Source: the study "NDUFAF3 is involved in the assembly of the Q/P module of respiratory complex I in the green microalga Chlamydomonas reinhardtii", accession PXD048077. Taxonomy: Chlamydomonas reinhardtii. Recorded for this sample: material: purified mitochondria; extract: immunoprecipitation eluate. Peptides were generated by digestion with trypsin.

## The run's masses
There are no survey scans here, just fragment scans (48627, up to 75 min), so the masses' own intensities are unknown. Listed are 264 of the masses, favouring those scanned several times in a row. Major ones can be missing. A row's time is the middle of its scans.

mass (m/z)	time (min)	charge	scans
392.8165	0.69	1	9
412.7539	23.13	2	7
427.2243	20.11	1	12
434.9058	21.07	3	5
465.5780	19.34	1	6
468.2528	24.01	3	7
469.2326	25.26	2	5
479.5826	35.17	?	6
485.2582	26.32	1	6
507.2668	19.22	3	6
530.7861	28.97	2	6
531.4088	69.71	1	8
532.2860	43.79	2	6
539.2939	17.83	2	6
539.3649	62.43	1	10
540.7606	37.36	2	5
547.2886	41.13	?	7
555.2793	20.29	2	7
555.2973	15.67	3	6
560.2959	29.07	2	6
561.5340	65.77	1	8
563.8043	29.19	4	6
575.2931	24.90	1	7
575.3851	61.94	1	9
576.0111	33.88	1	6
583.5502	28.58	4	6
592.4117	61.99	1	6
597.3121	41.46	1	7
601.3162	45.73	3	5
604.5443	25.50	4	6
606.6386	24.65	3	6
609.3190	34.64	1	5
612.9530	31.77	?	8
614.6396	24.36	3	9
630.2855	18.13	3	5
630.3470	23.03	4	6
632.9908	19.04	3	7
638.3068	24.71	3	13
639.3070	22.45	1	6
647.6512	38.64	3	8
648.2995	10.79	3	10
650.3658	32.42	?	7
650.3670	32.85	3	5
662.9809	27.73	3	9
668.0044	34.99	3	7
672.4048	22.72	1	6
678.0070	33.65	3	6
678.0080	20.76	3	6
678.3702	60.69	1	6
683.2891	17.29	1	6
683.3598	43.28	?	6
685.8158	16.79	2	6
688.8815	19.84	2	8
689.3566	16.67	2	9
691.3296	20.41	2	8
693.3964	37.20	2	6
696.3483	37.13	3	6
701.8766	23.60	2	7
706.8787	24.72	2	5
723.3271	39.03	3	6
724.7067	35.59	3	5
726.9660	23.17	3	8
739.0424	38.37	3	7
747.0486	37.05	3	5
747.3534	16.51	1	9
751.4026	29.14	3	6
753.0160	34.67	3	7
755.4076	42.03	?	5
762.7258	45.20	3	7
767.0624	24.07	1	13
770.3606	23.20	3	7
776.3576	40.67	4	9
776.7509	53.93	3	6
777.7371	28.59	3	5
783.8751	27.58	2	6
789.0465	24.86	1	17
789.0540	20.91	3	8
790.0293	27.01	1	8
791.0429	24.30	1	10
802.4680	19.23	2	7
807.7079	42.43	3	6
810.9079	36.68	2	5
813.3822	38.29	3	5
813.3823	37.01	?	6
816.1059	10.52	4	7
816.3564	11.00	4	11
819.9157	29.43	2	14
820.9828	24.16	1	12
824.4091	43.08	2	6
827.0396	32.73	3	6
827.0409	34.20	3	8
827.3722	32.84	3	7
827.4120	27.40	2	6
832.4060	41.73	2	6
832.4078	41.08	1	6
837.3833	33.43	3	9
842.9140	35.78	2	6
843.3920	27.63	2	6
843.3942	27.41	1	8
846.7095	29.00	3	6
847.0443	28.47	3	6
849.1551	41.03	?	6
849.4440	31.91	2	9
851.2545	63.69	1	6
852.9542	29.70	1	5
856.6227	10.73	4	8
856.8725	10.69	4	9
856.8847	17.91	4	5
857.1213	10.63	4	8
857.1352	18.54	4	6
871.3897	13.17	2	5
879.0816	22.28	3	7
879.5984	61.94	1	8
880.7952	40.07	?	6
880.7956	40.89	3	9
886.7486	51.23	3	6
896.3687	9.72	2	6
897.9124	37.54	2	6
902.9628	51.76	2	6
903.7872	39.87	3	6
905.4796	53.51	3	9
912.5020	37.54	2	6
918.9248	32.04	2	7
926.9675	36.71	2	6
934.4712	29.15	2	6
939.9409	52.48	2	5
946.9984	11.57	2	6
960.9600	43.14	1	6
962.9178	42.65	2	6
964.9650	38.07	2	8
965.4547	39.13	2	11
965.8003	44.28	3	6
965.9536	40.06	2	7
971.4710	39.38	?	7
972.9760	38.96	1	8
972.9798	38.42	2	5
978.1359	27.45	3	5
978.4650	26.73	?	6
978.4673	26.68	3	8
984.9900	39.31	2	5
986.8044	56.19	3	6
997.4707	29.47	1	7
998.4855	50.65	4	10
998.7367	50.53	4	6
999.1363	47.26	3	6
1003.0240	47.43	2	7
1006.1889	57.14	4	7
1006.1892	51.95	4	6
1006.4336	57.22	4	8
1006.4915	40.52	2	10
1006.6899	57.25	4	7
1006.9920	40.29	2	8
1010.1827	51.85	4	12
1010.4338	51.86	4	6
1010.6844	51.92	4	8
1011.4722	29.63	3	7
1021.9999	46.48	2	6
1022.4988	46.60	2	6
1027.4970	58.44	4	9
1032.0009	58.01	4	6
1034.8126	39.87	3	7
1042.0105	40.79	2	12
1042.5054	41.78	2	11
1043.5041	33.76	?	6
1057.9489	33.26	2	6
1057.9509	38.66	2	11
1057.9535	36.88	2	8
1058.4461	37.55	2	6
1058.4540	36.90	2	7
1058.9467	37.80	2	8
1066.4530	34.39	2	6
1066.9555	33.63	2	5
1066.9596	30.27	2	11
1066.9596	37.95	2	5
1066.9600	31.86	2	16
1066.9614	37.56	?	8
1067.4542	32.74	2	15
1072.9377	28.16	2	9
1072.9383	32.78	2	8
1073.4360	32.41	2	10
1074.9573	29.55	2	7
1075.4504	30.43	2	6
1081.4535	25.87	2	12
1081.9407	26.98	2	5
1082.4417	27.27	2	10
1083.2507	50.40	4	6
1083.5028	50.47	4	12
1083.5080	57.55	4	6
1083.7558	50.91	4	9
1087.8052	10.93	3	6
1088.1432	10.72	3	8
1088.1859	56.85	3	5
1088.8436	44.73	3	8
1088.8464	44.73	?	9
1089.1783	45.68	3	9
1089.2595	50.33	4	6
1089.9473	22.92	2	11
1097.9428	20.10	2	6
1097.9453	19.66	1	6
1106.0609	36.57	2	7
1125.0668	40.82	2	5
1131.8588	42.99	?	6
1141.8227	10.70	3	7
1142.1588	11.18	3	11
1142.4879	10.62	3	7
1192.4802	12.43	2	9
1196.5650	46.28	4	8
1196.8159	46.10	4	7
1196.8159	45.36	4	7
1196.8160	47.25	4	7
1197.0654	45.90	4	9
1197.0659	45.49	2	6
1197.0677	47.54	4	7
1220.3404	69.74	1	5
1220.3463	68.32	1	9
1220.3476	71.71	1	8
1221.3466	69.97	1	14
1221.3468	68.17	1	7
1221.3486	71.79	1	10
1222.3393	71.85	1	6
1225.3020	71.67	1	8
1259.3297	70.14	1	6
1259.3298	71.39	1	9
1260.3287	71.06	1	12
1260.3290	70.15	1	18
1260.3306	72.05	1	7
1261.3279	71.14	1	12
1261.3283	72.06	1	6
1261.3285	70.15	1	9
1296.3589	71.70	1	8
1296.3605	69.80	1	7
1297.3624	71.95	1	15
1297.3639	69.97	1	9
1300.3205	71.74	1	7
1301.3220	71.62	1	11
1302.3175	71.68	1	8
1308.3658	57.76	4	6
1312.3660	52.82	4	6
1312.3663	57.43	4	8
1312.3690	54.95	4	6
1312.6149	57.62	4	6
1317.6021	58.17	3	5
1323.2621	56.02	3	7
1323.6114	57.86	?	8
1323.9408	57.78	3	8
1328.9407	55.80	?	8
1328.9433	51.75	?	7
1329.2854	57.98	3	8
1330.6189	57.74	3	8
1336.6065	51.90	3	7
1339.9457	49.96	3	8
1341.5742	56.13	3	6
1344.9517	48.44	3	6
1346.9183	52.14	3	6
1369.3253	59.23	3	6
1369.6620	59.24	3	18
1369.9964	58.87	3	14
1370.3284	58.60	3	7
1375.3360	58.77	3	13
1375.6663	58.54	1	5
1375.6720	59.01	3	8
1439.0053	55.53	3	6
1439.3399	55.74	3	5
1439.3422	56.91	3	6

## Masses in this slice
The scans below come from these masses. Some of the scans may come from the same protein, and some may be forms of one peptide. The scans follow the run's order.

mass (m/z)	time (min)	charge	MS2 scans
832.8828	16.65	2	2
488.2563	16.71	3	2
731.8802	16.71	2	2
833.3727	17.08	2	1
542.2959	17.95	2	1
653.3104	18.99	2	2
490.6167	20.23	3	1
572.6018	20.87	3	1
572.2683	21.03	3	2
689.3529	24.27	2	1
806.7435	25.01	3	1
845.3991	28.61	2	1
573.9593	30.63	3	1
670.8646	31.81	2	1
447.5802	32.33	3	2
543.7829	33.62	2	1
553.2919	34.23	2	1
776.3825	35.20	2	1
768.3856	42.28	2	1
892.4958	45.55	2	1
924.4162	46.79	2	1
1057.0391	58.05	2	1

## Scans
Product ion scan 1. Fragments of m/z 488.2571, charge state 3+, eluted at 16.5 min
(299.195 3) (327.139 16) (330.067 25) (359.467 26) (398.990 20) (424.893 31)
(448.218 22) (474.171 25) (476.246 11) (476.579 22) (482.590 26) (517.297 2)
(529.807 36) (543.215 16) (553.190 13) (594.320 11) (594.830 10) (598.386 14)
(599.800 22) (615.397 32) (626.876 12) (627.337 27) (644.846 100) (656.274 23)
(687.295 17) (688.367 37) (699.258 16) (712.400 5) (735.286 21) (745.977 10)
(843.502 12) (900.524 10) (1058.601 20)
Fragment ions: 615.40 is y5, 843.50 is y7 +DL, 1058.60 is y9 +NT, 529.81 is y9++, 594.32 is y10++ +E, 644.85 is y11++ +T, 688.37 is y12++ +S, 735.29 is b7, 482.59 is p-NH3+++
First choice: SSTENTDLKQALR
Chance of being right: 0.99
Protein: Citrate synthase (CHLRE_12g514750v5, A8JHC9)

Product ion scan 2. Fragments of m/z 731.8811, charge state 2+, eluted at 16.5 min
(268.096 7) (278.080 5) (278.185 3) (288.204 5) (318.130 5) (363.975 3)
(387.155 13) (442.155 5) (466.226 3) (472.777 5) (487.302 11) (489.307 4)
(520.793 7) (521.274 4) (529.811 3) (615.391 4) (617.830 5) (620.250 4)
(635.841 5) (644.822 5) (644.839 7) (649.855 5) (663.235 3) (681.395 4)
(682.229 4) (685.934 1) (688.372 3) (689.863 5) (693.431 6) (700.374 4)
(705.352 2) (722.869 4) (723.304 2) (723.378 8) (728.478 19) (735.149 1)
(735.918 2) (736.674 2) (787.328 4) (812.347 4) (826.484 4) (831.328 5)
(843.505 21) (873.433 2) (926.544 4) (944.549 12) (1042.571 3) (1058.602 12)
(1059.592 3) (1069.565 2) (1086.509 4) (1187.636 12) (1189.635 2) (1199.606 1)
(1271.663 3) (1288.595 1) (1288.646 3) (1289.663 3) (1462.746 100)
Same neutral mass as scan 1, at another charge and at about the same time. The peaks in common include scan 1's y5, y7, y9, y9++, y11++ and y12++.
Fragment ions: 288.20 is y2 +LR, 487.30 is y4 +QA, 615.39 is y5 +K, 728.48 is y6 +L, 843.51 is y7 +D, 944.55 is y8 +T, 472.78 is y8++, 1058.60 is y9 +N, 529.81 is y9++, 1187.64 is y10 +E, 644.84 is y11++ +T, 688.37 is y12++ +S, 620.25 is b6, 1288.65 is b12, 644.82 is b12++, 826.48 is y7-NH3, 926.54 is y8-H2O, 520.79 is y9-H2O++, 1271.66 is y11-NH3, 635.84 is y11-H2O++, 387.16 is b4-H2O, 831.33 is b8-NH3, 1086.51 is b10-H2O, 722.87 is p-H2O++, 723.38 is p-NH3++, 1462.75 is p, 318.13 is int(STE)
First choice: SSTENTDLKQALR
Chance of being right: 0.99
Protein: Citrate synthase (CHLRE_12g514750v5, A8JHC9)

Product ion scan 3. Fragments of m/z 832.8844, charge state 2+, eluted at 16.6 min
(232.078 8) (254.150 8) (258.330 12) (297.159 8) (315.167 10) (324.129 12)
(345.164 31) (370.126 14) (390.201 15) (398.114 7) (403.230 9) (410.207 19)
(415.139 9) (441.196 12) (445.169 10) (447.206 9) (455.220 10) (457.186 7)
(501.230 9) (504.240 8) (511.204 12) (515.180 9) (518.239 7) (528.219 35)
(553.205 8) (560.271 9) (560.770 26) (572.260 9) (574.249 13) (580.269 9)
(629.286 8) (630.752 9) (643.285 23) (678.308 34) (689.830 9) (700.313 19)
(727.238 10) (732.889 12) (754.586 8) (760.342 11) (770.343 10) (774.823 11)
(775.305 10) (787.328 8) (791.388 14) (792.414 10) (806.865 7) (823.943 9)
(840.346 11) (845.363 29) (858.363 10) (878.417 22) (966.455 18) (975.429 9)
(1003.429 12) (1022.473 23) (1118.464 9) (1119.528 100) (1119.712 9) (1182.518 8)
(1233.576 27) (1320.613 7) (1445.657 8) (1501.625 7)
Fragment ions: 390.20 is y3 +DQK, 504.24 is y4 +N, 678.31 is y6 +SS, 791.39 is y7 +L, 878.42 is y8 +S, 1022.47 is y10 +GS, 1119.53 is y11 +P, 560.27 is y11++, 1233.58 is y12 +N, 1320.61 is y13 +S, 232.08 is b2 +AC(+57.02), 345.16 is b3 +L, 643.29 is b6 +SNP, 700.31 is b7 +G, 787.33 is b8 +S, 574.25 is y5-NH3, 528.22 is b5-H2O, 1501.63 is b15-NH3, 297.16 is int(LSN-H2O), 315.17 is int(LSN), 445.17 is int(SNDQ)
First choice: AC(+57.02)LSNPGSSLSSNDQK
Chance of being right: 0.99
Protein: Mitochondrial import inner membrane translocase subunit (CHLRE_16g650800v5, A0A2K3CSU0)

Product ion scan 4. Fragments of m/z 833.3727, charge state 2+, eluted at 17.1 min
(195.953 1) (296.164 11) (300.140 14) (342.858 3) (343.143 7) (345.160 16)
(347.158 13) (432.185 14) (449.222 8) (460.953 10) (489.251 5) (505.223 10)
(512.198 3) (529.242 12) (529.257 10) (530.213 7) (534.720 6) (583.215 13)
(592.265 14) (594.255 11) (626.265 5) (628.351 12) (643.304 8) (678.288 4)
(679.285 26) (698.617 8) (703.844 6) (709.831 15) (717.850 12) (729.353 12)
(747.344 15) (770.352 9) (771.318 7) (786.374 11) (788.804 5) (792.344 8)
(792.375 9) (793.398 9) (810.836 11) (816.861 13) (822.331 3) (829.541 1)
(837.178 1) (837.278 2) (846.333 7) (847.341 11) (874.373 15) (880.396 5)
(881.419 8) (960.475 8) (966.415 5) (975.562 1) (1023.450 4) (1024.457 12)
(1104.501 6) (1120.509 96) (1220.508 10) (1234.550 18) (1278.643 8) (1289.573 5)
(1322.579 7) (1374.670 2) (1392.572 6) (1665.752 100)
Fragment ions: 505.22 is y4, 592.27 is y5 +S, 679.29 is y6 +S, 792.38 is y7 +L, 1023.45 is y10 +GSS, 1120.51 is y11 +P, 1234.55 is y12 +N, 717.85 is y14++ +LS, 345.16 is b3 +AC(+57.02)L, 432.19 is b4 +S, 874.37 is b9, 626.27 is b6-NH3, 529.26 is int(PGSSLS)
First choice: AC(+57.02)LSNPGSSLSSN(+0.98)DQK
Chance of being right: 0.35
Other candidates: AC(+57.02)LSNPGSSLSSNDQ(+0.98)K (prob. 0.20)
The doubt is over which residue is modified.
Protein: Mitochondrial import inner membrane translocase subunit (CHLRE_16g650800v5, A0A2K3CSU0), if the peptide is right

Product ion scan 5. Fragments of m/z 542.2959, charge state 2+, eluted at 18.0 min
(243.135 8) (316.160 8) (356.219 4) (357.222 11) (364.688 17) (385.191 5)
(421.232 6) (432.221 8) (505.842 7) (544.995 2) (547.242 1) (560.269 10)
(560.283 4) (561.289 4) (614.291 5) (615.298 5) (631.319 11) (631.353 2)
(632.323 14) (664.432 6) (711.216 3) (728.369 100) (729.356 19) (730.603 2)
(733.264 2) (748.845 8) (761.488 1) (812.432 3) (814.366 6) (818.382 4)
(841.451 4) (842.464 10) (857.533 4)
Fragment ions: 432.22 is y3 +QER, 560.28 is y4 +Q, 631.32 is y5 +A, 316.16 is y5++, 728.37 is y6 +P, 364.69 is y6++, 841.45 is y7 +I, 421.23 is y7++, 243.14 is b2 +EL, 356.22 is b3 +I, 614.29 is y5-NH3
First choice: ELIPAQQER
Chance of being right: 0.99
Protein: Citrate synthase (CHLRE_12g514750v5, A8JHC9)

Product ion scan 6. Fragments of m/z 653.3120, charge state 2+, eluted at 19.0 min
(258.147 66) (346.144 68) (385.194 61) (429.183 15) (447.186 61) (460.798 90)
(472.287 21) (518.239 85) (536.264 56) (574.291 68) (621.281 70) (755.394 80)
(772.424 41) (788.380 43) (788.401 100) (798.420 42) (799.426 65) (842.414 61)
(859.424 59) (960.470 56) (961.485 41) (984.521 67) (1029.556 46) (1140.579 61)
Fragment ions: 788.38 is y7, 859.42 is y8 +A, 960.47 is y9 +T, 346.14 is b3 +DMV, 447.19 is b4 +T, 842.41 is y8-NH3, 429.18 is b4-H2O
First choice: DMVTAGQVEEAR
Chance of being right: 0.90
Protein: Proton pump-interactor 1 (CHLRE_03g194350v5, A0A2K3DYI3)

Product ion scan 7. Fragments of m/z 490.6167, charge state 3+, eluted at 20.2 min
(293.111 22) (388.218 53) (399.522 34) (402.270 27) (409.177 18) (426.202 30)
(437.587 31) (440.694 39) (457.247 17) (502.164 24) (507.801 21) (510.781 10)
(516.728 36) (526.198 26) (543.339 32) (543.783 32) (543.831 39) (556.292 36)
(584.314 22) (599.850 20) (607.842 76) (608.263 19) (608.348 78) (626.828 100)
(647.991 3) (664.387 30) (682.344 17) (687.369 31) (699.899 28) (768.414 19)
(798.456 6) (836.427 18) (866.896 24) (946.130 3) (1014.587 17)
Fragment ions: 402.27 is y4, 1014.59 is y11, 507.80 is y11++, 607.84 is y13++ +EA, 664.39 is y14++ +I, 699.90 is y15++ +A, 584.31 is b7, 608.35 is y13++ isotope
First choice: AAIEAAGGKAEVLAAK
Chance of being right: 0.90
Protein: Large ribosomal subunit protein uL15/eL18 domain-containing protein (CHLRE_14g612450v5, A0A2K3CXF2)

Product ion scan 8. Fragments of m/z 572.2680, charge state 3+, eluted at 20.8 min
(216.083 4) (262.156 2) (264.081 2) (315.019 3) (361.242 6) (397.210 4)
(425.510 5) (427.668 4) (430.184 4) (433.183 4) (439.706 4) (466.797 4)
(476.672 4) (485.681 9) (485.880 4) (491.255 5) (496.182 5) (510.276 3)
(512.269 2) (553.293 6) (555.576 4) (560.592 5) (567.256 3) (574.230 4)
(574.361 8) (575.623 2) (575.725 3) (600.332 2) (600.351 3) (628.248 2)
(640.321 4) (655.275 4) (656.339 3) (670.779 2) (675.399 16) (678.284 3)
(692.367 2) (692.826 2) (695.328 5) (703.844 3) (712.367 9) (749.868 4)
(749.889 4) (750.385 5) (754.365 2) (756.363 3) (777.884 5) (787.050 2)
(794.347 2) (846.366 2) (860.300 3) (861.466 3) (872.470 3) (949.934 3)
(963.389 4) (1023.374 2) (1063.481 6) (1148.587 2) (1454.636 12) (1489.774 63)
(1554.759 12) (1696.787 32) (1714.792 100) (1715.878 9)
Fragment ions: 361.24 is y3 +ITK, 574.36 is y5 +NV, 675.40 is y6 +T, 861.47 is y8 +DA, 712.37 is y12++, 1554.76 is y13 +M, 777.88 is y13++, 427.67 is b6++, 628.25 is b10++, 703.84 is y12-NH3++, 476.67 is b7-NH3++, 1023.37 is b8-NH3, 264.08 is a2, 1714.79 is p
First choice: C(+57.02)MDRYQDATNVITK
Chance of being right: 0.99
Protein: Mitochondrial import inner membrane translocase subunit (CHLRE_16g650800v5, A0A2K3CSU0)

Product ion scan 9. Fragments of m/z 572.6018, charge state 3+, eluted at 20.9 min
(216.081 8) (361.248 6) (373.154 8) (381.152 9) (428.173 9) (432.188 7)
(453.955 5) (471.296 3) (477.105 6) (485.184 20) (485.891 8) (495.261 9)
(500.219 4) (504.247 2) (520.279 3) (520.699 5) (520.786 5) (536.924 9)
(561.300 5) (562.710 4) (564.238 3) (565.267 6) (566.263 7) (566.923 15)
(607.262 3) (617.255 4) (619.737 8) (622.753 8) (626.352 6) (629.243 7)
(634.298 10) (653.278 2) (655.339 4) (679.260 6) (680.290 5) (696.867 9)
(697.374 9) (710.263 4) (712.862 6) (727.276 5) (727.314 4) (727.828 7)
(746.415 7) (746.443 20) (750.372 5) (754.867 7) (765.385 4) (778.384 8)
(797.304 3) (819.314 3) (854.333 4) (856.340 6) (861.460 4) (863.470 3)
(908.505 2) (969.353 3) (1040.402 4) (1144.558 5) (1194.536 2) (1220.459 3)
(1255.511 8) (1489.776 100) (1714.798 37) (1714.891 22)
Fragment ions: 361.25 is y3 +ITK, 746.44 is y7, 861.46 is y8 +D, 495.26 is y9++ +Q, 854.33 is b6, 969.35 is b7 +D, 485.18 is b7++, 1040.40 is b8 +A, 520.70 is b8++, 562.71 is b9-NH3++, 619.74 is b10-NH3++, 566.26 is p-H2O+++, 1714.80 is p
First choice: C(+57.02)MDRYQDATNVITK selected as M+1
Chance of being right: 0.70
Protein: Mitochondrial import inner membrane translocase subunit (CHLRE_16g650800v5, A0A2K3CSU0), if the peptide is right

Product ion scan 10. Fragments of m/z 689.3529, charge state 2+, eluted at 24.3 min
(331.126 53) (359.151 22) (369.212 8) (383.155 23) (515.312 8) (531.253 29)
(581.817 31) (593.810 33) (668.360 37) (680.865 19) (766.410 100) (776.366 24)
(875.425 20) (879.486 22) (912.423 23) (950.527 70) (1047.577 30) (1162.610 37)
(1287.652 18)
Fragment ions: 766.41 is y8, 879.49 is y9 +I, 950.53 is y10 +A, 1047.58 is y11 +P, 1162.61 is y12 +D, 581.82 is y12++, 331.13 is b3 +TND
First choice: TNDPAIYAGGSLAK
Chance of being right: 0.90
Protein: Cilia- and flagella-associated protein 61 (CFAP61, A8IF44)

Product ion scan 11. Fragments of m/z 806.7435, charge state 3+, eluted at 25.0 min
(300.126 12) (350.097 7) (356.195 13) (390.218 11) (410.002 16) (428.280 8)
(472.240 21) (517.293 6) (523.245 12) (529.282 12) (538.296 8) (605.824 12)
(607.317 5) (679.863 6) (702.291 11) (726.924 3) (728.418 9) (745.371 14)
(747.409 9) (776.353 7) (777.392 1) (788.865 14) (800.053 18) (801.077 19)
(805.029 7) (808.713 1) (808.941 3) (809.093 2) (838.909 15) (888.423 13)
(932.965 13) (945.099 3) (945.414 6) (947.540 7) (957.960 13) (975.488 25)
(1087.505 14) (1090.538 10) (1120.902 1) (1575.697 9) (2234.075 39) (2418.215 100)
Fragment ions: 523.25 is y5, 838.91 is y17++, 975.49 is y20++ +SSV, 2234.08 is y24, 745.37 is y24+++, 356.20 is b5, 607.32 is y11-NH3++, 538.30 is b7-H2O, 801.08 is p-NH3+++, 2418.22 is p
First choice: AIGGGLSSVGGGSSTIKYTTTSSSSR
Chance of being right: 0.60

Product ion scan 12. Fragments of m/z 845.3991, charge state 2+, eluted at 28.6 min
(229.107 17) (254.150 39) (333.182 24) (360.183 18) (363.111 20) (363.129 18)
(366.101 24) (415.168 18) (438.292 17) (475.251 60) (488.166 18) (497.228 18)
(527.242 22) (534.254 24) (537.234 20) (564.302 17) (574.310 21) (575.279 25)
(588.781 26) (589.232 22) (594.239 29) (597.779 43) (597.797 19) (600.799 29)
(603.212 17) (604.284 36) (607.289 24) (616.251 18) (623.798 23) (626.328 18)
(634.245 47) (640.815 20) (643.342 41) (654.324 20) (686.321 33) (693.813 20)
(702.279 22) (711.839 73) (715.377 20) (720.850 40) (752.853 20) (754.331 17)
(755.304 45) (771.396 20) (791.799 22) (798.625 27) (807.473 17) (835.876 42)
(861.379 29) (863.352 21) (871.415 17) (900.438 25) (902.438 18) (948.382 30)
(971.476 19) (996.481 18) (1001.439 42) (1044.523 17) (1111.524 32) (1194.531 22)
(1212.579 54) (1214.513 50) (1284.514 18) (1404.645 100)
Fragment ions: 333.18 is y3 +DAK, 475.25 is y5 +AA, 643.34 is y7 +PA, 771.40 is y8 +Q, 900.44 is y9 +E, 971.48 is y10 +A, 1404.65 is y14, 534.25 is y11-H2O++, 693.81 is y14-H2O++, 702.28 is b6-NH3
First choice: VWFGDNAEQPAAADAK
Chance of being right: 0.90
Protein: Glutamyl-tRNA(Gln) amidotransferase subunit C, chloroplastic/mitochondrial (GATC, A0A2K3DGR2)

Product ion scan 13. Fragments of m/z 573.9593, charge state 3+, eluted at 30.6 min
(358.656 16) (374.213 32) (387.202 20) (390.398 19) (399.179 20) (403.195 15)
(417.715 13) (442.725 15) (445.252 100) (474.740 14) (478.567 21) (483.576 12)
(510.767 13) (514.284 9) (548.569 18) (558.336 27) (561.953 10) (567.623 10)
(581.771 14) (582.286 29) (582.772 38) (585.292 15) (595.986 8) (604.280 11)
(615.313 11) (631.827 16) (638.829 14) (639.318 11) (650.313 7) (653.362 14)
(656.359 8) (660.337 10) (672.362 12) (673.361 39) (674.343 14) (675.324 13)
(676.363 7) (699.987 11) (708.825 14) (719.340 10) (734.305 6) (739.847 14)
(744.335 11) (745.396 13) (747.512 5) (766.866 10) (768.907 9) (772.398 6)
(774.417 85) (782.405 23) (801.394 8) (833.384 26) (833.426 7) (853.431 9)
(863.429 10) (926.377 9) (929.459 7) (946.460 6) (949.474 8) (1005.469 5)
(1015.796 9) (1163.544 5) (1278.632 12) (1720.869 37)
Fragment ions: 374.21 is y4, 445.25 is y5 +A, 558.34 is y6 +L, 673.36 is y7 +D, 774.42 is y8 +T, 734.31 is b7, 833.38 is b8 +V, 946.46 is b9 +L, 581.77 is b11++ +TD, 772.40 is y15-H2O++, 358.66 is b7-H2O++
First choice: GTANM(+15.99)KDVLTDLAGAAR
Chance of being right: 0.90
Protein: Fungal lipase-type domain-containing protein (CHLRE_09g390615v5, A0A2K3DE56)

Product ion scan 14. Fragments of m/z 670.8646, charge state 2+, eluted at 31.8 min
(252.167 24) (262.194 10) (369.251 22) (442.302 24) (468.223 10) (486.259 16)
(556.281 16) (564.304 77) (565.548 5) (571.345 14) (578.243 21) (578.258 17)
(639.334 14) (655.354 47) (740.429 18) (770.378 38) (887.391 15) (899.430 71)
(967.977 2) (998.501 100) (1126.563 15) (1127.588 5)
Fragment ions: 556.28 is y4, 655.35 is y5 +V, 770.38 is y6 +D, 899.43 is y7 +E, 998.50 is y8 +V, 442.30 is b4, 571.35 is b5 +E, 468.22 is y3-NH3
First choice: TLKVEDVAYFR
Chance of being right: 0.99
Protein: Fungal lipase-type domain-containing protein (CHLRE_09g390615v5, A0A2K3DE56)

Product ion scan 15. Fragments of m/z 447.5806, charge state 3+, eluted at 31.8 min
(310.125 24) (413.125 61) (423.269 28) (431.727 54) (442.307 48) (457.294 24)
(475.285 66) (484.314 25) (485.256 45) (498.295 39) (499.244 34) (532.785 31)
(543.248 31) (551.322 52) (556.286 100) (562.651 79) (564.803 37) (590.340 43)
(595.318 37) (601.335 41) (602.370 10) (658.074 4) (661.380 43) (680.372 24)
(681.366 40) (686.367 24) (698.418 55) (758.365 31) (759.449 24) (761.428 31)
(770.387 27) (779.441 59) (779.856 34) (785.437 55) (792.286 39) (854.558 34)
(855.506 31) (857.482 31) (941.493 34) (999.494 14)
Same neutral mass as scan 14, at another charge and at about the same time. Recurring here: that scan's b4, y4 and y6.
Fragment ions: 485.26 is y3 +YFR, 556.29 is y4 +A, 770.39 is y6 +DV, 442.31 is b4, 686.37 is b6 +ED, 785.44 is b7 +V
First choice: TLKVEDVAYFR
Chance of being right: 0.98
Protein: Fungal lipase-type domain-containing protein (CHLRE_09g390615v5, A0A2K3DE56)

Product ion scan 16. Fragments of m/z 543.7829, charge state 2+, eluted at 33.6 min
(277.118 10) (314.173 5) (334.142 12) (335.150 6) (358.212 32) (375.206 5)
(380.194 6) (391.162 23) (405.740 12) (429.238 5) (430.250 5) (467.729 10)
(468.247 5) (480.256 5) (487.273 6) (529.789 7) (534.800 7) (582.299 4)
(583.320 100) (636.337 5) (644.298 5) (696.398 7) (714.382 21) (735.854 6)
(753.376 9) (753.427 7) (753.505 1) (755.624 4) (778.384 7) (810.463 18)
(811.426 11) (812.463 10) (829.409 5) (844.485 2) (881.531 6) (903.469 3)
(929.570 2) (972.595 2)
Fragment ions: 358.21 is y4, 429.24 is y5 +A, 583.32 is y7 +PG, 696.40 is y8 +L, 753.43 is y9 +G, 810.46 is y10 +G, 277.12 is b2 +(+42.01)-SF, 334.14 is b3 +G, 391.16 is b4 +G, 375.21 is int(FGGL), 380.19 is int(PGAPG)
First choice: (+42.01)-SFGGLPGAPGGK
Chance of being right: 0.99
Protein: Mitochondrial import inner membrane translocase subunit (CHLRE_16g650800v5, A0A2K3CSU0)

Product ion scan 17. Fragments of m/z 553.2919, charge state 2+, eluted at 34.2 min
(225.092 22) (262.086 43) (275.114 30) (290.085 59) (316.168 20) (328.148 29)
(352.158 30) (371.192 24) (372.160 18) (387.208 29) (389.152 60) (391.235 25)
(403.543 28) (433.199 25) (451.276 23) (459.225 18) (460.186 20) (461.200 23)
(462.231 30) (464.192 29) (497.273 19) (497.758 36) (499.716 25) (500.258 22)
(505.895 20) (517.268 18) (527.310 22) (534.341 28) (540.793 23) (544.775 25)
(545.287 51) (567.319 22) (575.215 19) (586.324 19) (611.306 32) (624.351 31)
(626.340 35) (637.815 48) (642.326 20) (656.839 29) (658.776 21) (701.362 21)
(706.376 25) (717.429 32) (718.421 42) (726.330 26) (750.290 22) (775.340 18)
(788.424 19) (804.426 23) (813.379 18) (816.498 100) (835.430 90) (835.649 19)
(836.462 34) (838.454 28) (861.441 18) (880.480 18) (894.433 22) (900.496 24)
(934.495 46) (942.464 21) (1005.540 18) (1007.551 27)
Fragment ions: 717.43 is y7, 816.50 is y8 +V, 290.09 is b2 +C(+57.02)E, 389.15 is b3 +V, 460.19 is b4 +A, 775.34 is b7 +FPA, 262.09 is a2, 544.78 is p-NH3++
First choice: C(+57.02)EVAFPALAK
Chance of being right: 0.35
Protein: Cilia- and flagella-associated protein 61 (CFAP61, A8IF44), if the peptide is right

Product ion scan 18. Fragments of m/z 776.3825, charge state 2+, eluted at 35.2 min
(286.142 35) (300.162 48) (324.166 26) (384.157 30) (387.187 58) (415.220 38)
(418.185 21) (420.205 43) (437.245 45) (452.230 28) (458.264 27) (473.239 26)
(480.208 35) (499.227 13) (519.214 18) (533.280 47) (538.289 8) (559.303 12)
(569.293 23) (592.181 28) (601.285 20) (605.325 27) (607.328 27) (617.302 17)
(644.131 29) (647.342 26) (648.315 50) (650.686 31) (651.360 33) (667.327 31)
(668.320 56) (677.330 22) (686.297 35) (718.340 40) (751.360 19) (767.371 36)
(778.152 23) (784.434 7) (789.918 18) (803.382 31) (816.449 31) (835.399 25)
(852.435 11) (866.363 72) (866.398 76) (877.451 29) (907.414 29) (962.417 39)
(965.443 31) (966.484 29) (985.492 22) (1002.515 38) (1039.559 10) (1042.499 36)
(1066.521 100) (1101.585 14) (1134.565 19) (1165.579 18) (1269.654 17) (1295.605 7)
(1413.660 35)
Fragment ions: 420.21 is y4, 533.28 is y5 +I, 751.36 is y7 +M(+15.99)A, 866.40 is y8 +D, 965.44 is y9 +V, 1066.52 is y10 +T, 1165.58 is y11 +V, 387.19 is b4, 667.33 is y13-H2O++, 569.29 is b6-H2O, 767.37 is p-H2O++, 286.14 is int(GEV), 415.22 is int(VTVD)
First choice: SLGEVTVDM(+15.99)AIGGMR
Chance of being right: 0.99
Protein: Citrate synthase (CHLRE_12g514750v5, A8JHC9)

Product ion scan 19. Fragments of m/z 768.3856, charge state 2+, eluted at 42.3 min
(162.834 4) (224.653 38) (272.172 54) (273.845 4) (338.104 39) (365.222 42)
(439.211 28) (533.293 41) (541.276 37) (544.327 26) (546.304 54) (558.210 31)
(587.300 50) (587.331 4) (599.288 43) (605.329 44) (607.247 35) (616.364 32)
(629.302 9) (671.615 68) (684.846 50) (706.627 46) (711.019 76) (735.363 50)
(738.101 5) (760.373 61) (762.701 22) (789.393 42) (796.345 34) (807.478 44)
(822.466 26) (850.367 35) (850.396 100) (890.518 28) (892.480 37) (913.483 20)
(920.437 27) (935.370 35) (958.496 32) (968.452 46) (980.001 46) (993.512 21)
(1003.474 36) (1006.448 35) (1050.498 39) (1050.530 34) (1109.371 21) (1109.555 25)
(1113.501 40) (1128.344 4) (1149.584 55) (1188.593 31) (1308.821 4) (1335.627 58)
Relative to scan 18, the neutral mass is about 15.99 Da lighter. The peaks in common include scan 18's y5. Shifted by that mass: that scan's y7 to 735.36, y8 to 850.40, y11 to 1149.58.
Fragment ions: 533.29 is y5, 735.36 is y7 +MA, 850.40 is y8 +D, 1050.50 is y10 +TV, 1149.58 is y11 +V, 1335.63 is y13 +GE, 587.30 is b6, 1003.47 is b10
First choice: SLGEVTVDMAIGGMR
Chance of being right: 0.99
Protein: Citrate synthase (CHLRE_12g514750v5, A8JHC9)

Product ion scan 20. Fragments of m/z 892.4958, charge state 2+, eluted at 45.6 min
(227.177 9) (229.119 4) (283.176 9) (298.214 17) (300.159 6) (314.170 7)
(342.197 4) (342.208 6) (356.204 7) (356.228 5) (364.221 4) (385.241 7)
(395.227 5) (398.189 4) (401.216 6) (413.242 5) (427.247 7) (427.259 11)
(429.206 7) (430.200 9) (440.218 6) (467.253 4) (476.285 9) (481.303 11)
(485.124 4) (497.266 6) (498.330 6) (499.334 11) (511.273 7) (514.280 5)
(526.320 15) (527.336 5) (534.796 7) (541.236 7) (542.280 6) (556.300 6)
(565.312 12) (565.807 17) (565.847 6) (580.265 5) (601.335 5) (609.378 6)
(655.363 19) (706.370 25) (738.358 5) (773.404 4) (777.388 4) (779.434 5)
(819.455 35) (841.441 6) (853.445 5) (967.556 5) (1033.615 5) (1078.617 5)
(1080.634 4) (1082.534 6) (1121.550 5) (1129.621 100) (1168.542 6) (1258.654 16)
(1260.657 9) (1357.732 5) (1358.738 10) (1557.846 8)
Fragment ions: 476.29 is y4, 706.37 is y6 +TE, 819.46 is y7 +I, 1129.62 is y10 +PNV, 565.31 is y10++, 1258.65 is y11 +E, 1357.73 is y12 +V, 227.18 is b2 +LI, 298.21 is b3 +A, 427.26 is b4 +E, 526.32 is b5 +V, 655.36 is b6 +E, 1078.62 is b10, 556.30 is y10-H2O++, 498.33 is a5, 229.12 is int(EV), 314.17 is int(IAE), 413.24 is int(IAEV)
First choice: LIAEVEPNVITESLTR
Chance of being right: 0.99
Protein: Dynein regulatory complex subunit 3 (DRC3, A8IVX2)

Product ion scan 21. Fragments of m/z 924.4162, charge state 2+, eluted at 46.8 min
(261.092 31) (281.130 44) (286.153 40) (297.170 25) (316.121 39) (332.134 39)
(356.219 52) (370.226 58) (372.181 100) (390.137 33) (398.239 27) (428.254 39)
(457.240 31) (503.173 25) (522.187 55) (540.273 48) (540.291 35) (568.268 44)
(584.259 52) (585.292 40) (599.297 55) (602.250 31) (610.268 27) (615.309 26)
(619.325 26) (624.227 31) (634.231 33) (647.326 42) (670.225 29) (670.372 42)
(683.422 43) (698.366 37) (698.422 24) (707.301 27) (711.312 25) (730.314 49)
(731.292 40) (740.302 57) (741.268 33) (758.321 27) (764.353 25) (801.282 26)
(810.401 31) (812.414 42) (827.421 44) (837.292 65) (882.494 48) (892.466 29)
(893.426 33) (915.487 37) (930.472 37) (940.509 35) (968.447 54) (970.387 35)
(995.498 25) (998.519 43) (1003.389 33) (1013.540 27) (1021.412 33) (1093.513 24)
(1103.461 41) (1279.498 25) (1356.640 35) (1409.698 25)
Fragment ions: 522.19 is y5, 837.29 is y8 +GEE, 1021.41 is y10 +LA, 1279.50 is y12 +EE, 698.37 is b6, 827.42 is b7 +E, 940.51 is b8 +L, 261.09 is y2-H2O, 1003.39 is y10-H2O, 670.37 is a6
First choice: NVLELEELAGEEEGGEM
Chance of being right: 0.90
Protein: Dynein regulatory complex subunit 3 (DRC3, A8IVX2)

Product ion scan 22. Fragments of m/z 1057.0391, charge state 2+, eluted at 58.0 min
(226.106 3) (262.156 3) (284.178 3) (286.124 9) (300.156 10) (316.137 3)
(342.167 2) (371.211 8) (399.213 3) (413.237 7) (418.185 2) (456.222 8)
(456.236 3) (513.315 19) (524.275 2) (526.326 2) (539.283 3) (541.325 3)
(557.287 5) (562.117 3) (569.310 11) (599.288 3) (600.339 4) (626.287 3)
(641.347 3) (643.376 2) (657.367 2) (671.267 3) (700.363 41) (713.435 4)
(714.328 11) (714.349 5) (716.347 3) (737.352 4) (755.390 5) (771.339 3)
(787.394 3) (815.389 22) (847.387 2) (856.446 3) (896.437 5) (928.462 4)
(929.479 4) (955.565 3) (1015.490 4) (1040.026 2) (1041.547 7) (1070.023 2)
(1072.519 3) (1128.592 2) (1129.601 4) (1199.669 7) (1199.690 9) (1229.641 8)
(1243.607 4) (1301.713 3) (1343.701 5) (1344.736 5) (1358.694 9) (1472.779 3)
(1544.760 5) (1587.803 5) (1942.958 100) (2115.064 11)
Fragment ions: 700.36 is y6, 815.39 is y7 +D, 928.46 is y8 +L, 1041.55 is y9 +L, 1128.59 is y10 +S, 1229.64 is y11 +T, 1358.69 is y12 +E, 1544.76 is y13 +W, 1942.96 is y17, 456.22 is b5, 569.31 is b6 +L, 755.39 is b7 +W, 1072.52 is b10 +ETS, 286.12 is int(PGM), 300.16 is int(EGI), 714.33 is int(PGMLWE)
First choice: GIPGMLWETSLLDPEEGIR
Chance of being right: 0.99
Protein: Citrate synthase (CHLRE_12g514750v5, A8JHC9)

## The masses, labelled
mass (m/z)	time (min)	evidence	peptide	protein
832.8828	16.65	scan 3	AC(+57.02)LSNPGSSLSSNDQK	Mitochondrial import inner membrane translocase subunit (A0A2K3CSU0)
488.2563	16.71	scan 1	SSTENTDLKQALR	Citrate synthase (A8JHC9)
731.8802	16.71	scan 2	SSTENTDLKQALR	Citrate synthase (A8JHC9)
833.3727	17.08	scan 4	AC(+57.02)LSNPGSSLSSN(+0.98)DQK (only a guess)	Mitochondrial import inner membrane translocase subunit (A0A2K3CSU0), if the peptide is right
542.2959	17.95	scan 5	ELIPAQQER	Citrate synthase (A8JHC9)
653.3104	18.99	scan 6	DMVTAGQVEEAR	Proton pump-interactor 1 (A0A2K3DYI3)
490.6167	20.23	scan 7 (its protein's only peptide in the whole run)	AAIEAAGGKAEVLAAK	Large ribosomal subunit protein uL15/eL18 domain-containing protein (A0A2K3CXF2) (rests on one peptide)
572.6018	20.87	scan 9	C(+57.02)MDRYQDATNVITK selected as M+1 (uncertain)	Mitochondrial import inner membrane translocase subunit (A0A2K3CSU0), if the peptide is right
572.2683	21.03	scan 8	C(+57.02)MDRYQDATNVITK	Mitochondrial import inner membrane translocase subunit (A0A2K3CSU0)
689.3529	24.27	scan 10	TNDPAIYAGGSLAK	CFAP61
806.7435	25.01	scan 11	AIGGGLSSVGGGSSTIKYTTTSSSSR (uncertain)	-
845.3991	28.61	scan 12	VWFGDNAEQPAAADAK	GATC
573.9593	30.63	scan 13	GTANM(+15.99)KDVLTDLAGAAR	Fungal lipase-type domain-containing protein (A0A2K3DE56)
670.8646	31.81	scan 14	TLKVEDVAYFR	Fungal lipase-type domain-containing protein (A0A2K3DE56)
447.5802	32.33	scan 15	TLKVEDVAYFR	Fungal lipase-type domain-containing protein (A0A2K3DE56)
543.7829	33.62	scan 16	(+42.01)-SFGGLPGAPGGK	Mitochondrial import inner membrane translocase subunit (A0A2K3CSU0)
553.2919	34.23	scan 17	C(+57.02)EVAFPALAK (only a guess)	CFAP61, if the peptide is right
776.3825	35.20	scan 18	SLGEVTVDM(+15.99)AIGGMR	Citrate synthase (A8JHC9)
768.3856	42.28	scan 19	SLGEVTVDMAIGGMR	Citrate synthase (A8JHC9)
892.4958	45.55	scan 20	LIAEVEPNVITESLTR	DRC3
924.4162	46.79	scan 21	NVLELEELAGEEEGGEM	DRC3
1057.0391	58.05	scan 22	GIPGMLWETSLLDPEEGIR	Citrate synthase (A8JHC9)

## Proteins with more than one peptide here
- Scans 1, 2, 5, 18, 19 and 22: 4 peptides of Citrate synthase (CHLRE_12g514750v5, A8JHC9). These scans cover residues 30-51 and 63-96 of its 469 residues.
- Scans 3, 8 and 16: 3 peptides of Mitochondrial import inner membrane translocase subunit (CHLRE_16g650800v5, A0A2K3CSU0). These scans cover residues 2-13, 46-61 and 66-79 of its 84 residues. Scans 4 and 9 may belong here too.
- Scans 13, 14 and 15: 2 peptides of Fungal lipase-type domain-containing protein (CHLRE_09g390615v5, A0A2K3DE56). These scans cover residues 163-173 and 200-216 of its 483 residues.
- Scans 20 and 21: 2 peptides of Dynein regulatory complex subunit 3 (DRC3, A8IVX2). These scans cover residues 7-22 and 508-524 of its 524 residues.